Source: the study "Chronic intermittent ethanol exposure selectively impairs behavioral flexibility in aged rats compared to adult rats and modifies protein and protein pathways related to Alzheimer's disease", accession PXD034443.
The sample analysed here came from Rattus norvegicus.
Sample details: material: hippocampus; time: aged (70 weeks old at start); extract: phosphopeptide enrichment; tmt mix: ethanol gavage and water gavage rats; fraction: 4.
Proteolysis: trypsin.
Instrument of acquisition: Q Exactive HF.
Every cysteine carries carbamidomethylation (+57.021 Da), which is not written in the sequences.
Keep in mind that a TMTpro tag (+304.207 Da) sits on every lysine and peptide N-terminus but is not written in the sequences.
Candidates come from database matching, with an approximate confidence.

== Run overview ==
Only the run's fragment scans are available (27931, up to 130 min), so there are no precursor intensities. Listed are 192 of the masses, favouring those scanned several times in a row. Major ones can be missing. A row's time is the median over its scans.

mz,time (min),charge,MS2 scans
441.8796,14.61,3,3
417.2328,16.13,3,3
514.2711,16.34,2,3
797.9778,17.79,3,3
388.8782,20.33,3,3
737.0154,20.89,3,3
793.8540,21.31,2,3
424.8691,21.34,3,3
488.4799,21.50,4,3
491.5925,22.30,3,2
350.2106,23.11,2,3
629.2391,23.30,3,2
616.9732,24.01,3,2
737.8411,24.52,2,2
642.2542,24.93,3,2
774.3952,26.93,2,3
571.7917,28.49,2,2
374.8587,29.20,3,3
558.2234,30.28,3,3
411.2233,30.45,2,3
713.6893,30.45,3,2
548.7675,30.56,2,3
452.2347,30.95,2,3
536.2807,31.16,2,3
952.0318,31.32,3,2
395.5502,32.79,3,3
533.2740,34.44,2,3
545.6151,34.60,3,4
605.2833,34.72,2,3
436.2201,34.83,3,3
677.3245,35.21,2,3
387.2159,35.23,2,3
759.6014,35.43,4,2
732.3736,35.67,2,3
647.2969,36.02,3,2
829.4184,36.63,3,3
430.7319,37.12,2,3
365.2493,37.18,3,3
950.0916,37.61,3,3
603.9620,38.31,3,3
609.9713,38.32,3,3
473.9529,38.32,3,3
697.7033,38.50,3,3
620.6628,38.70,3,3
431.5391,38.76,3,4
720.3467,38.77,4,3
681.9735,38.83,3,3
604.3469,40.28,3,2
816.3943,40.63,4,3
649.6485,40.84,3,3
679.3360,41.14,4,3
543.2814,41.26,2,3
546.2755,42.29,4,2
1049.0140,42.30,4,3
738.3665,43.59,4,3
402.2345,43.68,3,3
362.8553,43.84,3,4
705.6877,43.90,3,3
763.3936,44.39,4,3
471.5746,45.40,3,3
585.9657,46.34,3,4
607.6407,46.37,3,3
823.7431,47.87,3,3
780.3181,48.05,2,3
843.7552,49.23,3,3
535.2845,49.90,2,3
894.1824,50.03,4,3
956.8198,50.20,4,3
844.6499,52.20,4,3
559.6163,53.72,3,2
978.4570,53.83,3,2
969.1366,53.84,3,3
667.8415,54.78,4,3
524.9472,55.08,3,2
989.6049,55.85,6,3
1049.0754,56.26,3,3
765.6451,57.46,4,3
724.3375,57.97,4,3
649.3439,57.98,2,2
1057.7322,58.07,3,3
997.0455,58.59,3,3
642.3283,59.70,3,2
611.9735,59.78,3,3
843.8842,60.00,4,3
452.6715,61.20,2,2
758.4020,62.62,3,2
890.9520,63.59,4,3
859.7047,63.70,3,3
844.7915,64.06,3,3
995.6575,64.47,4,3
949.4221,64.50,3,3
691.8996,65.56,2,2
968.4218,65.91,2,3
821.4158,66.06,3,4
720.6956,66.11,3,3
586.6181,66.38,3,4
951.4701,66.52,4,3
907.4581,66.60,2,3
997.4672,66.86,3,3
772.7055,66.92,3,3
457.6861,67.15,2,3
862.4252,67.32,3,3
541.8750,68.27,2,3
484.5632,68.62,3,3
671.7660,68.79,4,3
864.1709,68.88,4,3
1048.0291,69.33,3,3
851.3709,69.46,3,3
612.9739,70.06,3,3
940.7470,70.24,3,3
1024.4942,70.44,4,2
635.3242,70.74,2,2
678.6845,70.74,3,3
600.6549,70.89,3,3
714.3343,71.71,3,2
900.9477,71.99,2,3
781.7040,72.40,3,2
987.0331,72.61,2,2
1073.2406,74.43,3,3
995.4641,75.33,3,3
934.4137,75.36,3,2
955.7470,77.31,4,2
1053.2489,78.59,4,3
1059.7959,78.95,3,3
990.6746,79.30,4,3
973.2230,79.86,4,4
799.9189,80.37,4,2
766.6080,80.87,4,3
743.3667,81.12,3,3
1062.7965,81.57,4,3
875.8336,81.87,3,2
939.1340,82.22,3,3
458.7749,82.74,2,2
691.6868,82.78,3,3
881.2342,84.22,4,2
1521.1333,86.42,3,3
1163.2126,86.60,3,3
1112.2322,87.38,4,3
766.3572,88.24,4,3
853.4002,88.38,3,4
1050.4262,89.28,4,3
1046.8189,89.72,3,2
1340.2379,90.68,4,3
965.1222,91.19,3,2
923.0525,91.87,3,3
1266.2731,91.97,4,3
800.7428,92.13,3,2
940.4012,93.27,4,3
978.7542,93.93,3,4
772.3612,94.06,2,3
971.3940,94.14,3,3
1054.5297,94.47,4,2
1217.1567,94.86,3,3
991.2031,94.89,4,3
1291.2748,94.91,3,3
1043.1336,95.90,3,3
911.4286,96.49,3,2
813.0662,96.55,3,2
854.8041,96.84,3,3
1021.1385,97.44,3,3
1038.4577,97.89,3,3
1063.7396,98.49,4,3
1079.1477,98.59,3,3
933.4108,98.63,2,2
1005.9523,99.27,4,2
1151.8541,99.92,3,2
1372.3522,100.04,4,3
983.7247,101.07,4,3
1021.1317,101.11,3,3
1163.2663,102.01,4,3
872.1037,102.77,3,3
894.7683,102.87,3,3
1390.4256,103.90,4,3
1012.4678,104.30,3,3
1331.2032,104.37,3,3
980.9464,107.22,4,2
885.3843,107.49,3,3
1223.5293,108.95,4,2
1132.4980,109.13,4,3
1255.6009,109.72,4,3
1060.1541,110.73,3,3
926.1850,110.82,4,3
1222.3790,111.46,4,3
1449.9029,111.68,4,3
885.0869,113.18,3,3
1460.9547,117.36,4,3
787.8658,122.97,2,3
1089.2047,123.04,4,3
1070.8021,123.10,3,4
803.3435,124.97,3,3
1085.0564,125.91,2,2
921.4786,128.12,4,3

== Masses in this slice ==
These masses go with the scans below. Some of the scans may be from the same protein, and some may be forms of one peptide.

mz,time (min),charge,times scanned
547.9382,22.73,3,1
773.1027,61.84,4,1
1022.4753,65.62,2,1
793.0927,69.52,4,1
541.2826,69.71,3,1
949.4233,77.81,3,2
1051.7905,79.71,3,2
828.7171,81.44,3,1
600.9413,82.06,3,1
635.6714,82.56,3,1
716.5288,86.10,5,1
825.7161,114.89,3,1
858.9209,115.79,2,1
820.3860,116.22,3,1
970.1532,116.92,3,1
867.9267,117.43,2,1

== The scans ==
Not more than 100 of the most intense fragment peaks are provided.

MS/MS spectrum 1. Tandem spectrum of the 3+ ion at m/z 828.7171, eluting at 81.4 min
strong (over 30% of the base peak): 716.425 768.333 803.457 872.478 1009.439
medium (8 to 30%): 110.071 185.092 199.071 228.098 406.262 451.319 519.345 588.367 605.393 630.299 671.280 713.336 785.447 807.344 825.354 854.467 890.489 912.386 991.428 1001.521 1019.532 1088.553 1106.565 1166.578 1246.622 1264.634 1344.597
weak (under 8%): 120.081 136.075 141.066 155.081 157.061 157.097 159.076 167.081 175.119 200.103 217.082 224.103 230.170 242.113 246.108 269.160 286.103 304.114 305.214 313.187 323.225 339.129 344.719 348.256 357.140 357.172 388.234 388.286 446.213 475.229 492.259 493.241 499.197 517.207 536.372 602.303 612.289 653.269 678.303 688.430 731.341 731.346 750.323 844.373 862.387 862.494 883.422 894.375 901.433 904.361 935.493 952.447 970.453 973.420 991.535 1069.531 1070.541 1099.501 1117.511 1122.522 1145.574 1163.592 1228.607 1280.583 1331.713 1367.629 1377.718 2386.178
Assignments: 1009.44 = y10; 768.33 = y7; 716.43 = b4-H3PO4; 803.46 = b5-H3PO4; 825.35 = y8; 1019.53 = b7-H3PO4; 991.43 = y10-H2O; 912.39 = y9; 671.28 = y6; 890.49 = b6-H3PO4; 519.35 = b2; 406.26 = b1; 1106.57 = b8-H3PO4; 588.37 = b3-H3PO4; 110.07 = immonium H; 228.10 = int(SGT-H2O); 1344.60 = b10-H2O; 1264.63 = b10-H3PO4; 199.07 = int(SE-H2O); 807.34 = y8-H2O; 185.09 = int(PS); 883.42 = b5-H2O; 157.10 = int(PS-CO); 894.38 = y9-H2O; 305.21 = cleaved tag; 1117.51 = b7; 750.32 = y7-H2O; 217.08 = int(SE); 970.45 = b6-H2O; 224.10 = int(PSG-H2O); 517.21 = y4; 653.27 = y6-H2O; 242.11 = int(PSG); 167.08 = int(PS-H2O); 246.11 = int(SGT); 901.43 = b5; 1163.59 = b9-H3PO4; 304.11 = int(SSE); 1122.52 = y11; 499.20 = y4-H2O; 286.10 = int(SSE-H2O); 1099.50 = b7-H2O; 1377.72 = b11-H3PO4; 141.07 = int(GT-H2O); 159.08 = int(GT); 155.08 = int(GP); 1367.63 = y14; 493.24 = int(PSGPPG); 1280.58 = y13; 612.29 = y12²⁺
Best hit: TLS[Phospho]QSSESGTLPSGPPGHTME, very likely
Protein: Protein NDRG2 (Ndrg2, Q8VBU2)

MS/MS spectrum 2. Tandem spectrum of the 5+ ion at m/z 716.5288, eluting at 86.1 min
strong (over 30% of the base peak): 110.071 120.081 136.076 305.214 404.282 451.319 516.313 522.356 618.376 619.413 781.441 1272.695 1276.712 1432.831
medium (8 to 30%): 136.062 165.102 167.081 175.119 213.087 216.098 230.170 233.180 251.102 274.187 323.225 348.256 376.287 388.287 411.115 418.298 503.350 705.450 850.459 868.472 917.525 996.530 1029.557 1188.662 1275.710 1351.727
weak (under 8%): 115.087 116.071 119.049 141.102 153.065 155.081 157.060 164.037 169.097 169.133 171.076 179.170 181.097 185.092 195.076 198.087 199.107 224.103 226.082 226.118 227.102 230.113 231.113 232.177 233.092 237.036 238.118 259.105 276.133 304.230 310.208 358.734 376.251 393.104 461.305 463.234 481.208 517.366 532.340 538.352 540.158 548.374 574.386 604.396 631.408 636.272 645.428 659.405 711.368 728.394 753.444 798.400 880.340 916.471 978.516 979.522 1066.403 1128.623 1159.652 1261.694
Assignments: 618.38 = b3; 136.08 = immonium Y; 120.08 = immonium F; 451.32 = y1; 404.28 = b1; 619.41 = y3; 781.44 = b4; 305.21 = cleaved tag; 522.36 = y2; 503.35 = b2; 868.47 = b5; 996.53 = b6; 1351.73 = y10; 850.46 = b5-H2O; 376.29 = a1; 216.10 = int(SQ); 1188.66 = y9; 251.10 = int(YS); 310.21 = y3²⁺; 169.10 = int(PA); 358.73 = y4²⁺; 276.13 = int(QF); 753.44 = a4; 141.10 = int(PA-CO); 233.09 = int(YS-H2O); 198.09 = int(SQ-H2O); 979.52 = b6-H2O iso1; 978.52 = b6-H2O; 155.08 = int(GP); 798.40 = y12²⁺
Best hit: VVDYSQFQES[Phospho]DDADEDYGRDSGPPAK, near certain
Protein: Nuclear ubiquitous casein and cyclin-dependent kinase substrate 1 (Nucks1, Q9EPJ0)

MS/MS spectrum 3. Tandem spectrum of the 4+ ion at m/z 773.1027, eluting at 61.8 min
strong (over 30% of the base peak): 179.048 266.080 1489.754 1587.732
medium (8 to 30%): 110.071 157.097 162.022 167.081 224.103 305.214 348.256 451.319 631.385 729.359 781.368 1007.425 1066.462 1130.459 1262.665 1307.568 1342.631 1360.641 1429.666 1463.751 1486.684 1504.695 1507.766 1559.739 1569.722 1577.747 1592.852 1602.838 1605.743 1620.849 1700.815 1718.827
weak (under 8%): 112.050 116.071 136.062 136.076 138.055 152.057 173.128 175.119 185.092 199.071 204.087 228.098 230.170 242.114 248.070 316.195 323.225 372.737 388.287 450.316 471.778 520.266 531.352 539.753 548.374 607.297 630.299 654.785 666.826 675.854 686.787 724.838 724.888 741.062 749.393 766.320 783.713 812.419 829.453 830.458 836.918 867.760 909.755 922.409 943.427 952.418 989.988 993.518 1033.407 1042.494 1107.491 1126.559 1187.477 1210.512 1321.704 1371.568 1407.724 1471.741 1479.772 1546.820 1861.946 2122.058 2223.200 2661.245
Assignments: 1587.73 = b12-H2O; 266.08 = y2; 179.05 = y1; 1507.77 = b12-H3PO4; 1605.74 = b12; 1700.82 = b13-H2O; 1360.64 = b9; 1718.83 = b13; 1486.68 = b11-H2O; 1504.70 = b11; 1429.67 = b10-H2O; 1342.63 = b9-H2O; 1130.46 = y10; 1577.75 = a12; 1066.46 = y10-CH4SO; 1307.57 = y13-CH4SO; 729.36 = b3; 305.21 = cleaved tag; 1620.85 = b13-H3PO4; 224.10 = int(PSG-H2O); 110.07 = immonium H; 157.10 = int(PS-CO); 631.39 = b3-H3PO4; 1262.67 = b9-H3PO4; 167.08 = int(PS-H2O); 1371.57 = y13; 1033.41 = y9; 1126.56 = b7-H2O; 185.09 = int(PS); 2661.25 = b23-CH4SO; 242.11 = int(PSG); 1861.95 = b16-H3PO4; 248.07 = y2-H2O; 607.30 = b8-H2O²⁺; 372.74 = b4-H3PO4²⁺; 520.27 = b6-H2O²⁺; 1187.48 = y11; 316.20 = b3-H3PO4²⁺; 1210.51 = y12-CH4SO
Best hit: SRT[Phospho]LSQSSESGTLPSGPPGHTM[Oxidation]EVSC, toss-up or S[Phospho]RTLSQSSESGTLPSGPPGHTM[Oxidation]EVSC, long shot
Protein: Protein NDRG2 (Ndrg2, Q8VBU2)

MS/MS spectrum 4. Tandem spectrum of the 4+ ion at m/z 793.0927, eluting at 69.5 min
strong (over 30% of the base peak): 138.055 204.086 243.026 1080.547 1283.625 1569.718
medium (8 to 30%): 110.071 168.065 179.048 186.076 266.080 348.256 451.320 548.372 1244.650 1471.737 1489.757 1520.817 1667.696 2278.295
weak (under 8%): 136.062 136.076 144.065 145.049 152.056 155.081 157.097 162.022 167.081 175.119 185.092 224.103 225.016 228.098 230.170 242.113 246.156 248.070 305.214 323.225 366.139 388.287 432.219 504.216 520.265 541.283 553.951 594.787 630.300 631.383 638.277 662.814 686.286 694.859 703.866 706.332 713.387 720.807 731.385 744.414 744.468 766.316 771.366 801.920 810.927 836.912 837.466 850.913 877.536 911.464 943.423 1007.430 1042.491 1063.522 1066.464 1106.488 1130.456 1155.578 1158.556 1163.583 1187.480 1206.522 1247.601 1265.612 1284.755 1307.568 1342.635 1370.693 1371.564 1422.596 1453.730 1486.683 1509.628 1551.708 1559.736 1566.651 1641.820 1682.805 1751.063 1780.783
Assignments: 179.05 = y1; 266.08 = y2; 1667.70 = b12-H2O; 110.07 = immonium H; 1342.64 = b9-H3PO4; 744.47 = b4-H3PO4; 1130.46 = y10; 1422.60 = b9-H2O; 305.21 = cleaved tag; 1486.68 = b11-H3PO4; 1566.65 = b11-H2O; 520.27 = b6-H3PO4²⁺; 911.46 = b5-H3PO4; 1206.52 = b7-H2O; 1509.63 = b10-H2O; 686.29 = y13²⁺; 1371.56 = y13; 631.38 = b3-H3PO4; 1780.78 = b13-H2O; 850.91 = b13-H3PO4²⁺; 1066.46 = y10-CH4SO; 1307.57 = y13-CH4SO; 248.07 = y2-H2O; 720.81 = b9²⁺; 1187.48 = y11
Best hit: S[Phospho]RTLS[Phospho]QSSESGTLPSGPPGHTM[Oxidation]EVSC, toss-up or SRT[Phospho]LS[Phospho]QSSESGTLPSGPPGHTM[Oxidation]EVSC, toss-up
Protein: Protein NDRG2 (Ndrg2, Q8VBU2)

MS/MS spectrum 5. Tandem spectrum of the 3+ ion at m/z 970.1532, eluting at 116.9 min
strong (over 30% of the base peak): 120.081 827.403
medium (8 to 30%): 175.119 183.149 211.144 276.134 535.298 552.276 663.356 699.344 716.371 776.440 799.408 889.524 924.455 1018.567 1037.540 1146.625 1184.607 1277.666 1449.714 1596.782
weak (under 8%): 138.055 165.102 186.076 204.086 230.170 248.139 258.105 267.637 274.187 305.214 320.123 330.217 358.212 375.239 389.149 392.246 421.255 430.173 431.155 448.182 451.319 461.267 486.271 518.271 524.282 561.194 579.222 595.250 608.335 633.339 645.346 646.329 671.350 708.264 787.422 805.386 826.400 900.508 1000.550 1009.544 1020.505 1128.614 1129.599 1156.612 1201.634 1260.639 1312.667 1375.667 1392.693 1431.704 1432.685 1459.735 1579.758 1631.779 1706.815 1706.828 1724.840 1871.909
Assignments: 827.40 = b4; 120.08 = immonium F; 1449.71 = y12; 1037.54 = b6; 699.34 = b3; 552.28 = b2; 776.44 = y6; 1018.57 = y8; 1596.78 = y13; 889.52 = y7; 663.36 = y5; 1146.63 = y9; 183.15 = int(PL-CO); 1277.67 = y10; 924.46 = b5; 1184.61 = b7; 799.41 = a4; 211.14 = int(PL); 276.13 = int(FQ); 175.12 = y1; 535.30 = y4; 1392.69 = y11; 671.35 = a3; 486.27 = int(FQPL); 1009.54 = a6; 1312.67 = b8; 1724.84 = y14; 320.12 = int(FGD); 1459.74 = b9; 1156.61 = a7; 392.25 = b1; 358.21 = int(PLF); 1129.60 = y9-NH3; 274.19 = y2; 421.26 = y3; 1871.91 = y15; 1579.76 = y13-NH3; 1000.55 = y8-H2O; 1432.69 = y12-NH3; 646.33 = y5-NH3; 448.18 = int(QFGD); 1020.51 = b6-NH3; 524.28 = a2; 305.21 = cleaved tag; 1128.61 = y9-H2O; 1706.83 = y14-H2O; 389.15 = int(MQE); 248.14 = int(FQ-CO); 518.27 = y4-NH3; 1631.78 = b11; 1260.64 = y10-NH3; 633.34 = int(PLFQF); 1431.70 = y12-H2O; 1375.67 = y11-NH3
Best hit: SCFQPLFQFGDMQEIIQNFVR, near certain
Protein: Protein NDRG2 (Ndrg2, Q8VBU2)

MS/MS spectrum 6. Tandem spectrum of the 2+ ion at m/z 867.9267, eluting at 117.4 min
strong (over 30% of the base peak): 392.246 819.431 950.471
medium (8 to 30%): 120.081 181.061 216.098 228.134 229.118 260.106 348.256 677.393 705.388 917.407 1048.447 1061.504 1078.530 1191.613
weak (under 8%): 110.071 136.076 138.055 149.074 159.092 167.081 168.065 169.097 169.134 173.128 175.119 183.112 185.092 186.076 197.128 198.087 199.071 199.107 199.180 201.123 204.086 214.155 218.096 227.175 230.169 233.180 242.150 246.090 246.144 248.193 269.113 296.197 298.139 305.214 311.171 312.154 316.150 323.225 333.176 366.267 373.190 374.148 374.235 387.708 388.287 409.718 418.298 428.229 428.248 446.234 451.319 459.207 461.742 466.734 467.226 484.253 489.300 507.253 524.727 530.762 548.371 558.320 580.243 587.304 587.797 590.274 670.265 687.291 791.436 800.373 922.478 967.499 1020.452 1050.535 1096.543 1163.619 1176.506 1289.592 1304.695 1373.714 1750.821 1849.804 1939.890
Assignments: 819.43 = b5-H3PO4; 950.47 = b6-H3PO4; 392.25 = b1; 1078.53 = b7-H3PO4; 216.10 = int(SQ); 705.39 = b4-H3PO4; 1191.61 = b8-H3PO4; 120.08 = immonium F; 917.41 = b5; 228.13 = y2-H2O; 229.12 = y2-NH3; 1048.45 = b6; 260.11 = int(MQ); 1176.51 = b7; 316.15 = y3-NH3; 1289.59 = b8; 558.32 = b3-H3PO4; 333.18 = y3; 305.21 = cleaved tag; 246.14 = y2; 183.11 = int(IS-H2O); 242.15 = int(QL); 214.16 = int(QL-CO); 1304.70 = b9-H3PO4; 199.18 = int(LI-CO); 201.12 = int(IS); 1020.45 = a6; 227.18 = int(LI); 374.15 = int(NMQ); 373.19 = int(MQL); 198.09 = int(SQ-H2O); 173.13 = int(IS-CO); 218.10 = int(NM-CO); 428.25 = y4-H2O; 246.09 = int(NM); 489.30 = b2
Best hit: SPS[Phospho]FNMQLISQV, near certain
Protein: Hyccin PI4KA lipid kinase complex subunit 2 (Hycc2, A0ABK0LQQ4)

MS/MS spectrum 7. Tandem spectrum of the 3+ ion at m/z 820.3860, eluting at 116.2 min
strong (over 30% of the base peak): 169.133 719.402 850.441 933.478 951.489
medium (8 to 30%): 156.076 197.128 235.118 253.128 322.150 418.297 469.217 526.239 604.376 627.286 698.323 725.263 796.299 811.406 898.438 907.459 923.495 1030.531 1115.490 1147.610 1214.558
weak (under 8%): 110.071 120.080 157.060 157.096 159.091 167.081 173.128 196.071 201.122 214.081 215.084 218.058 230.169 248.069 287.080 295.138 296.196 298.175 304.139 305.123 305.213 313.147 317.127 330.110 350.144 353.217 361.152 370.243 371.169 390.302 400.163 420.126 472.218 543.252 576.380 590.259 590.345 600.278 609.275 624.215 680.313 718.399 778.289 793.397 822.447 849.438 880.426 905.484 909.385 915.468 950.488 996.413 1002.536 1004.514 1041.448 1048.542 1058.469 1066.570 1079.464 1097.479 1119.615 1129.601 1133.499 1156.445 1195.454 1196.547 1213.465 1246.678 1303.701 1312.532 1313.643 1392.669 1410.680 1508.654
Assignments: 951.49 = b5; 719.40 = b3; 933.48 = b5-H2O; 850.44 = b4; 169.13 = int(PV-CO); 418.30 = b1; 1115.49 = y11-H3PO4; 197.13 = int(PV); 627.29 = y6-H3PO4; 1147.61 = b7; 253.13 = y2; 698.32 = y7-H3PO4; 604.38 = b2; 1214.56 = y12-H3PO4; 1030.53 = b6-H2O; 322.15 = y3-H3PO4; 526.24 = y5-H3PO4; 898.44 = y9-H3PO4; 469.22 = y4-H3PO4; 811.41 = y8-H3PO4; 156.08 = y1; 725.26 = y6; 923.50 = a5; 235.12 = y2-H2O; 796.30 = y7; 1410.68 = y14-H3PO4; 296.20 = int(PVV); 1246.68 = b8; 1058.47 = y10-H3PO4; 110.07 = immonium H; 624.22 = y5; 390.30 = a1; 420.13 = y3; 1213.47 = y11; 1048.54 = b6; 822.45 = a4; 1119.62 = a7; 305.21 = cleaved tag; 353.22 = int(PVVG); 1303.70 = b9; 996.41 = y9; 1129.60 = b7-H2O; 909.39 = y8; 778.29 = y7-H2O; 1312.53 = y12; 298.18 = int(TPV); 317.13 = int(VGC); 218.06 = int(GC); 157.10 = int(VG); 173.13 = int(SL-CO); 1195.45 = y11-H2O; 120.08 = immonium F; 361.15 = int(CSL); 201.12 = int(SL); 248.07 = int(CS); 576.38 = a2; 159.09 = immonium W; 1508.65 = y14; 1156.45 = y10; 600.28 = int(PVVGCS)
Best hit: IWDMTPVVGCSLATGFS[Phospho]PH, near certain
Protein: WD repeat and FYVE domain-containing protein 1 (Wdfy1, A0A0G2K3L8)

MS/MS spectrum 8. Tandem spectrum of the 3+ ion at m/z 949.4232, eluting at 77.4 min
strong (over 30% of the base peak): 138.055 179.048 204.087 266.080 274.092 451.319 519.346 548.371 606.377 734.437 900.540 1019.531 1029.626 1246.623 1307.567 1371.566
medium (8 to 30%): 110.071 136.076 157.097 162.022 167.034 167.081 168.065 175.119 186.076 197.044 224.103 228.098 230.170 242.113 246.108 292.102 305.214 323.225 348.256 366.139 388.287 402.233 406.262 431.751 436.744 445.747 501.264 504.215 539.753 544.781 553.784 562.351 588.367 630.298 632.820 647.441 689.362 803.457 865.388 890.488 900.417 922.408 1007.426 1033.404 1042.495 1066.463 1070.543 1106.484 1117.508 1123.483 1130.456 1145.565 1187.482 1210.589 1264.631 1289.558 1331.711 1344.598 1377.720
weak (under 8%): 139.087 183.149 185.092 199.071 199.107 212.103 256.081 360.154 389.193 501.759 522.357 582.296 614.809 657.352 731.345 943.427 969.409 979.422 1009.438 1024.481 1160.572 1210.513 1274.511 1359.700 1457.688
Compared with scan 1, this peptide measures about 362.12 Da heavier. Recurring here: scan 1's b1, b2 and b7. Shifted by that mass: that scan's y6 to 1033.40 (y9 here), y7 to 1130.46 (y10 here), y8 to 1187.48 (y11 here), y9 to 1274.51 (y12 here), y10 to 1371.57 (y13 here).
Assignments: 1371.57 = y13; 266.08 = y2; 1307.57 = y13-CH4SO; 1019.53 = b7-H3PO4; 179.05 = y1; 519.35 = b2; 734.44 = b4; 606.38 = b3; 1130.46 = y10; 1066.46 = y10-CH4SO; 803.46 = b5-H3PO4; 110.07 = immonium H; 228.10 = int(SGT-H2O); 890.49 = b6-H3PO4; 406.26 = b1; 305.21 = cleaved tag; 1344.60 = b10-H2O; 1264.63 = b10-H3PO4; 1187.48 = y11; 1123.48 = y11-CH4SO; 1377.72 = b11-H3PO4; 588.37 = b3-H2O; 242.11 = int(PSG); 1033.40 = y9; 224.10 = int(PSG-H2O); 1117.51 = b7; 246.11 = int(SGT); 389.19 = int(PPGH); 943.43 = p-H2O³⁺; 969.41 = y9-CH4SO; 1457.69 = b11-H2O; 1210.51 = y12-CH4SO; 1274.51 = y12
Best hit: TLSQS[Phospho]SESGTLPSGPPGHTM[Oxidation]EVSC, very likely
Protein: Protein NDRG2 (Ndrg2, Q8VBU2)

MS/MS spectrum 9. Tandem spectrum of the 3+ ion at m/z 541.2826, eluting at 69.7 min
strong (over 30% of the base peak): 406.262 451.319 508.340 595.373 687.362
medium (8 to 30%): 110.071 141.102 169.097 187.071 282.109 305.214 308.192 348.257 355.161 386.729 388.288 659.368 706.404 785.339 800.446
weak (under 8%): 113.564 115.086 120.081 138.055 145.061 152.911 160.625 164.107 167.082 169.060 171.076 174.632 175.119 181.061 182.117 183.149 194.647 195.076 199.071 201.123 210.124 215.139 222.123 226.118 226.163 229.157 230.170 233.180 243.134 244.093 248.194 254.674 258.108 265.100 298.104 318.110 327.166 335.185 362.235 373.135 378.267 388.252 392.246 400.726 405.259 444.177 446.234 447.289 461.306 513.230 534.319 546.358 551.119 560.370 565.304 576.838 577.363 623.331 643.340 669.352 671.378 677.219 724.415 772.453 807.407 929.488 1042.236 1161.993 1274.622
Assignments: 687.36 = b4-H3PO4; 406.26 = b1; 595.37 = y3; 508.34 = y2; 451.32 = y1; 800.45 = b5-H3PO4; 305.21 = cleaved tag; 785.34 = b4; 706.40 = y4-H2O; 724.42 = y4; 254.67 = y2²⁺; 145.06 = int(SG); 378.27 = a1; 577.36 = y3-H2O; 226.16 = y1²⁺; 243.13 = int(LE); 929.49 = b6-H3PO4; 215.14 = int(LE-CO)
Best hit: TPS[Phospho]DLESGK, very likely
Protein: Transmembrane protein 215 (Tmem215, D3ZI94)

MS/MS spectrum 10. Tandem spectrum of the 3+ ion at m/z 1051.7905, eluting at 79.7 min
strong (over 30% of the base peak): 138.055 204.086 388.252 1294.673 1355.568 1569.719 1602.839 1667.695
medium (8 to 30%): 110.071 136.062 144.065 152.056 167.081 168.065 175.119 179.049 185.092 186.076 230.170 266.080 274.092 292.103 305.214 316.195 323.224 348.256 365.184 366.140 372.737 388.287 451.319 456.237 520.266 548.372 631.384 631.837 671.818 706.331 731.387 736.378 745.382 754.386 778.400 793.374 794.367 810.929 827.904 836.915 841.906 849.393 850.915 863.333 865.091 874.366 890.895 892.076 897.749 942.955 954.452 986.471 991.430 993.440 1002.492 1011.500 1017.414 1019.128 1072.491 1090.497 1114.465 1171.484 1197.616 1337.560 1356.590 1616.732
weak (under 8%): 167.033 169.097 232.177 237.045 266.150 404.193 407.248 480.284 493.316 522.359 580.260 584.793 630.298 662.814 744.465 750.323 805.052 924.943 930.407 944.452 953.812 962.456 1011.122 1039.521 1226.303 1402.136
Assignments: 1355.57 = y13; 1667.70 = b12-H2O; 1114.47 = y10; 850.92 = b13-H3PO4²⁺; 305.21 = cleaved tag; 110.07 = immonium H; 1171.48 = y11; 266.08 = y2; 316.20 = b3-H3PO4²⁺; 372.74 = b4-H3PO4²⁺; 794.37 = b12-H3PO4²⁺; 520.27 = b6-H3PO4²⁺; 991.43 = b5-H2O; 456.24 = b5-H3PO4²⁺; 890.90 = b13-H2O²⁺; 1337.56 = y13-H2O; 1017.41 = y9; 179.05 = y1; 863.33 = y7; 942.96 = b15-H3PO4²⁺; 1019.13 = p-H3PO4³⁺; 671.82 = b9-H3PO4²⁺; 365.18 = b3²⁺; 631.38 = b3-H3PO4; 744.47 = b4-H3PO4; 1039.52 = b6-H3PO4
Best hit: S[Phospho]RTLS[Phospho]QSSESGTLPSGPPGHTMEVSC, likely or SRT[Phospho]LS[Phospho]QSSESGTLPSGPPGHTMEVSC, long shot
Protein: Protein NDRG2 (Ndrg2, Q8VBU2)

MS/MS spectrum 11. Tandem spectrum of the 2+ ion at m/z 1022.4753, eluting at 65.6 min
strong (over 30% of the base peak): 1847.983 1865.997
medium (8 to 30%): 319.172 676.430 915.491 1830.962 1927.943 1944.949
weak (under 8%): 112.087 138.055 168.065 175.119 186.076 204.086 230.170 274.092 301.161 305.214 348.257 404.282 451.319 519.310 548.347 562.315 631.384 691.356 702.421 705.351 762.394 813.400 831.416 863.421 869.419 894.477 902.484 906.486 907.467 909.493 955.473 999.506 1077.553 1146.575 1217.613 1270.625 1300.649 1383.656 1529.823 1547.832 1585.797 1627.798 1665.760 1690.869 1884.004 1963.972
Assignments: 319.17 = y3; 631.38 = b3-H3PO4; 175.12 = y1; 1217.61 = y13-H3PO4; 305.21 = cleaved tag; 1077.55 = y11; 548.35 = b2; 1146.58 = y12-H3PO4; 863.42 = y9; 1627.80 = b13-H3PO4; 702.42 = b4-H3PO4; 705.35 = y7; 869.42 = b5-H3PO4; 301.16 = y3-H2O; 112.09 = immonium R-NH3
Best hit: SRT[Phospho]AS[Phospho]LTSAASIDGSR, likely or S[Phospho]RTAS[Phospho]LTSAASIDGSR, long shot
Protein: Protein NDRG2 (Ndrg2, Q8VBU2)

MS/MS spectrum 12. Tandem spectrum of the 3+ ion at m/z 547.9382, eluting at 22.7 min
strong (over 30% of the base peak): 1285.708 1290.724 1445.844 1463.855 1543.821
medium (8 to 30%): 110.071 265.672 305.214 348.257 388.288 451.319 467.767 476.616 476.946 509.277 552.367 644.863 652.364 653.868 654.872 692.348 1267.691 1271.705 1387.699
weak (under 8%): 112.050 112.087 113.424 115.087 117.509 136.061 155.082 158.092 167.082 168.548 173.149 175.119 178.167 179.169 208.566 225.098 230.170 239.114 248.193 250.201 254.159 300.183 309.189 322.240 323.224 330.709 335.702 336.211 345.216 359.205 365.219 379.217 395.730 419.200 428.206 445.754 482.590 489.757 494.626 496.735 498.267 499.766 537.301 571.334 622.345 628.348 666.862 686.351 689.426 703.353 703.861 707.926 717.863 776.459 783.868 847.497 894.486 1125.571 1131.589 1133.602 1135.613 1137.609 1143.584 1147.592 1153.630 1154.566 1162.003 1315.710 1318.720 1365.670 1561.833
Assignments: 110.07 = immonium H; 451.32 = y1; 305.21 = cleaved tag; 552.37 = y2; 265.67 = b2-H3PO4²⁺; 776.46 = y4; 112.09 = immonium R-NH3; 847.50 = y5; 496.74 = b6-H3PO4²⁺; 428.21 = b5-H3PO4²⁺; 689.43 = y3; 345.22 = y3²⁺; 336.21 = y3-H2O²⁺
Best hit: S[Phospho]RS[Phospho]ASHTK, likely or S[Phospho]RSAS[Phospho]HTK, long shot
Protein: Serine and arginine rich splicing factor 10 (Srsf10, A0A8I6A795)

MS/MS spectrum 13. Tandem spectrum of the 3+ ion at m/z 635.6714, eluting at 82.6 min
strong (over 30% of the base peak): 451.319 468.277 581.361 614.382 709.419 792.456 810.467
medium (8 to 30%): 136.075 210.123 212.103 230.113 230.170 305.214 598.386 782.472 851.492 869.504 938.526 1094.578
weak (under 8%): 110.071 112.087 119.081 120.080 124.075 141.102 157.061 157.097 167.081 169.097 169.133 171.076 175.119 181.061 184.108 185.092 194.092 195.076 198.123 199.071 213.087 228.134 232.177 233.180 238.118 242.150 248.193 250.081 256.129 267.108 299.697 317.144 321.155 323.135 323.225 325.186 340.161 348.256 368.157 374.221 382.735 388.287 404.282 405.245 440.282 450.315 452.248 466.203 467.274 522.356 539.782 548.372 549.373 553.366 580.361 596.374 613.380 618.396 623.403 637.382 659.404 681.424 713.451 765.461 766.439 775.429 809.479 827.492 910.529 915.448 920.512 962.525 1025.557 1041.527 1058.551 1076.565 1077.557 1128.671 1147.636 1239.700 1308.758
Assignments: 614.38 = y2; 451.32 = y1; 581.36 = b2; 709.42 = b3; 468.28 = b1; 810.47 = b4; 792.46 = b4-H2O; 136.08 = immonium Y; 782.47 = y4-H3PO4; 869.50 = y5-H3PO4; 305.21 = cleaved tag; 1094.58 = b7-H3PO4; 230.11 = int(QT); 938.53 = b5; 212.10 = int(QT-H2O); 920.51 = b5-H2O; 681.42 = a3; 713.45 = y3; 440.28 = a1; 553.37 = a2; 1025.56 = b6; 910.53 = a5; 242.15 = int(LQ); 596.37 = y2-H2O; 317.14 = int(TQS)
Best hit: YLQTQSS[Phospho]VYK, near certain
Protein: Substance-P receptor (Tacr1, P14600)

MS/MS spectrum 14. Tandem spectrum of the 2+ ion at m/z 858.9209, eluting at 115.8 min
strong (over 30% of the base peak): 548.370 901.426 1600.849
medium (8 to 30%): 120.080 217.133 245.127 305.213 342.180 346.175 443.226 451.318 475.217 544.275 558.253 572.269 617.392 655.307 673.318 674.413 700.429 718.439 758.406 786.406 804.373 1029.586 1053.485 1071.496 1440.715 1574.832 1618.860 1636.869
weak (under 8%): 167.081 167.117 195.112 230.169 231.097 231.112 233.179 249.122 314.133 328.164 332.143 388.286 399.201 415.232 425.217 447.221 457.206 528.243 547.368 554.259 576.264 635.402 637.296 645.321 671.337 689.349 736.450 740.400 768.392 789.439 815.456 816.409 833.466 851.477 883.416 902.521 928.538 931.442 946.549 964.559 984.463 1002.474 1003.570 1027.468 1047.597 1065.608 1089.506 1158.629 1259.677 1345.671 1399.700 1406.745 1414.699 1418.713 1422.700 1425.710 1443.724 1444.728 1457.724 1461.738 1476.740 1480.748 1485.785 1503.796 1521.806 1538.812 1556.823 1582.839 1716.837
Assignments: 548.37 = y2; 901.43 = b4; 617.39 = y3-H3PO4; 718.44 = y4-H3PO4; 1071.50 = b6-H3PO4; 451.32 = y1; 305.21 = cleaved tag; 883.42 = b4-H2O; 1716.84 = p; 984.46 = b5-H2O; 816.41 = y4; 1002.47 = b5
Best hit: S[Phospho]RSWTS[Phospho]PK, toss-up or S[Phospho]RS[Phospho]WTSPK, long shot or SRS[Phospho]WTS[Phospho]PK, long shot or S[Phospho]RSWT[Phospho]SPK, long shot
Protein: Serine and arginine rich splicing factor 10 (Srsf10, A0A8I6A795)

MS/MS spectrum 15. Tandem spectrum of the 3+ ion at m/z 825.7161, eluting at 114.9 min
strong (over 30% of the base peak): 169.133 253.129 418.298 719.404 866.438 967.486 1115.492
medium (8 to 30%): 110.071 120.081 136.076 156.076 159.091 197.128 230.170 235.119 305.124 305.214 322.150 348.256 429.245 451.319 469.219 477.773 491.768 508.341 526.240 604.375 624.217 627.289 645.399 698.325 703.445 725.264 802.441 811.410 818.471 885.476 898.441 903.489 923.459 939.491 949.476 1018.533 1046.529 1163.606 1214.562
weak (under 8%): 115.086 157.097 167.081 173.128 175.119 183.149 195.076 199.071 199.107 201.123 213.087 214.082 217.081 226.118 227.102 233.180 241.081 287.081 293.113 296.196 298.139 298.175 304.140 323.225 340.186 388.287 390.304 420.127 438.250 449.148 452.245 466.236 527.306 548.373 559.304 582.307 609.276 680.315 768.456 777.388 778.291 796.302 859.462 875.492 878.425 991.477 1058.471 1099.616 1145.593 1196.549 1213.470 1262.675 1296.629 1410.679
Compared with scan 7, the neutral mass is about 15.99 Da heavier. Shared peaks include scan 7's b3, y1, y2, y3, y5, y6, y7 and y11. Moved by the same mass: scan 7's b4 to 866.44, b5 to 967.49, b7 to 1163.61, b8 to 1262.68.
Assignments: 967.49 = b5; 719.40 = b3; 169.13 = int(PV-CO); 418.30 = b1; 866.44 = b4; 1115.49 = y11-H3PO4; 253.13 = y2; 698.33 = y7-H3PO4; 627.29 = y6-H3PO4; 197.13 = int(PV); 120.08 = immonium F; 949.48 = b5-H2O; 604.38 = b2; 1214.56 = y12-H3PO4; 1046.53 = b6-H2O; 1163.61 = b7; 156.08 = y1; 526.24 = y5-H3PO4; 903.49 = b5-CH4SO; 898.44 = y9-H3PO4; 322.15 = y3-H3PO4; 469.22 = y4-H3PO4; 110.07 = immonium H; 939.49 = a5; 624.22 = y5; 235.12 = y2-H2O; 305.21 = cleaved tag; 811.41 = y8-H3PO4; 802.44 = b4-CH4SO; 725.26 = y6; 159.09 = immonium W; 296.20 = int(PVV); 1058.47 = y10-H3PO4; 390.30 = a1; 1099.62 = b7-CH4SO; 157.10 = int(VG); 201.12 = int(SL); 1213.47 = y11; 796.30 = y7; 199.11 = int(TP); 1145.59 = b7-H2O; 420.13 = y3; 1410.68 = y14-H3PO4; 1262.68 = b8; 449.15 = int(WDM[Oxidation]); 298.18 = int(TPV); 173.13 = int(SL-CO); 778.29 = y7-H2O
Best hit: IWDM[Oxidation]TPVVGCSLATGFS[Phospho]PH, near certain
Protein: WD repeat and FYVE domain-containing protein 1 (Wdfy1, A0A0G2K3L8)

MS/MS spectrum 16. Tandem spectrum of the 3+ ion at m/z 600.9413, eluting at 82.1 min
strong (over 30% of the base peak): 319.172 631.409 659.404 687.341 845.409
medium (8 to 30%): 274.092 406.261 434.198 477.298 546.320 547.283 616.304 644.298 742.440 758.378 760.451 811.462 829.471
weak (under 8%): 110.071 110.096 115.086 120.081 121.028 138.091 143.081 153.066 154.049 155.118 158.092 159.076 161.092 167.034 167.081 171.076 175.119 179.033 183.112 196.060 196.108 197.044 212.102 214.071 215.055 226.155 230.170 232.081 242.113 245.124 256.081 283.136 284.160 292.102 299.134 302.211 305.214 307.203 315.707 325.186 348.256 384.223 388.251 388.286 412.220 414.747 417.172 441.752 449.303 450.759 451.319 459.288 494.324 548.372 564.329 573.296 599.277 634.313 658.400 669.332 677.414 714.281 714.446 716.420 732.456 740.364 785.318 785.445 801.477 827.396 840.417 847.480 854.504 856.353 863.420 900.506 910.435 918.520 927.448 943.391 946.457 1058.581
Assignments: 687.34 = y7-H3PO4; 659.40 = b4-H3PO4; 845.41 = y9-H3PO4; 319.17 = y3; 758.38 = y8-H3PO4; 616.30 = a3; 434.20 = y4; 546.32 = b3-H3PO4; 760.45 = b5-H3PO4; 477.30 = b2; 406.26 = b1; 644.30 = b3; 547.28 = y5; 175.12 = y1; 159.08 = int(SA); 714.28 = y6; 305.21 = cleaved tag; 946.46 = y10-H3PO4; 847.48 = b6-H3PO4; 158.09 = y1-NH3; 927.45 = b6-H2O; 115.09 = int(AA-CO); 459.29 = b2-H2O; 856.35 = y8; 449.30 = a2; 245.12 = y2-NH3; 918.52 = b7-H3PO4; 840.42 = b5-H2O; 143.08 = int(AA); 417.17 = y4-NH3; 943.39 = y9; 785.32 = y7
Best hit: TAS[Phospho]LTSAAS[Phospho]IDGSR, near certain
Protein: Protein NDRG2 (Ndrg2, Q8VBU2)

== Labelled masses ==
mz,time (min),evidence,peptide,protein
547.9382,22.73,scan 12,S[Phospho]RS[Phospho]ASHTK (site uncertain),Srsf10
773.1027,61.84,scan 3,SRT[Phospho]LSQSSESGTLPSGPPGHTM[Oxidation]EVSC (site uncertain),Ndrg2
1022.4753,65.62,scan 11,SRT[Phospho]AS[Phospho]LTSAASIDGSR (site uncertain),Ndrg2
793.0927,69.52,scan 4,S[Phospho]RTLS[Phospho]QSSESGTLPSGPPGHTM[Oxidation]EVSC (site uncertain),Ndrg2
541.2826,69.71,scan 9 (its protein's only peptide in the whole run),TPS[Phospho]DLESGK,Tmem215 (rests on one peptide)
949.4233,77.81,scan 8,TLSQS[Phospho]SESGTLPSGPPGHTM[Oxidation]EVSC,Ndrg2
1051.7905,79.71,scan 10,S[Phospho]RTLS[Phospho]QSSESGTLPSGPPGHTMEVSC (site uncertain),Ndrg2
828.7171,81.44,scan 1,TLS[Phospho]QSSESGTLPSGPPGHTME,Ndrg2
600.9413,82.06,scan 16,TAS[Phospho]LTSAAS[Phospho]IDGSR,Ndrg2
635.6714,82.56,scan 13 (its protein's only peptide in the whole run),YLQTQSS[Phospho]VYK,Tacr1 (rests on one peptide)
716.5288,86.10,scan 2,VVDYSQFQES[Phospho]DDADEDYGRDSGPPAK,Nucks1
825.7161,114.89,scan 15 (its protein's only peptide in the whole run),IWDM[Oxidation]TPVVGCSLATGFS[Phospho]PH,Wdfy1 (rests on one peptide)
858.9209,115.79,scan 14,S[Phospho]RSWTS[Phospho]PK (site uncertain),Srsf10
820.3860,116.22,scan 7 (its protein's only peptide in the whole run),IWDMTPVVGCSLATGFS[Phospho]PH,Wdfy1 (rests on one peptide)
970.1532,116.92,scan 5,SCFQPLFQFGDMQEIIQNFVR,Ndrg2
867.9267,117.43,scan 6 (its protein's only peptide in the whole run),SPS[Phospho]FNMQLISQV,Hycc2 (rests on one peptide)

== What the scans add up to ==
- Scans 1, 3, 4, 5, 8, 10, 11 and 16: 6 peptides of Protein NDRG2 (Ndrg2, Q8VBU2). These scans cover residues 77-97, 328-343 and 346-371 of its 371 residues.
- Scans 12 and 14: 2 peptides of Serine and arginine rich splicing factor 10 (Srsf10, A0A8I6A795). These scans cover residues 197-204 and 251-258 of its 262 residues.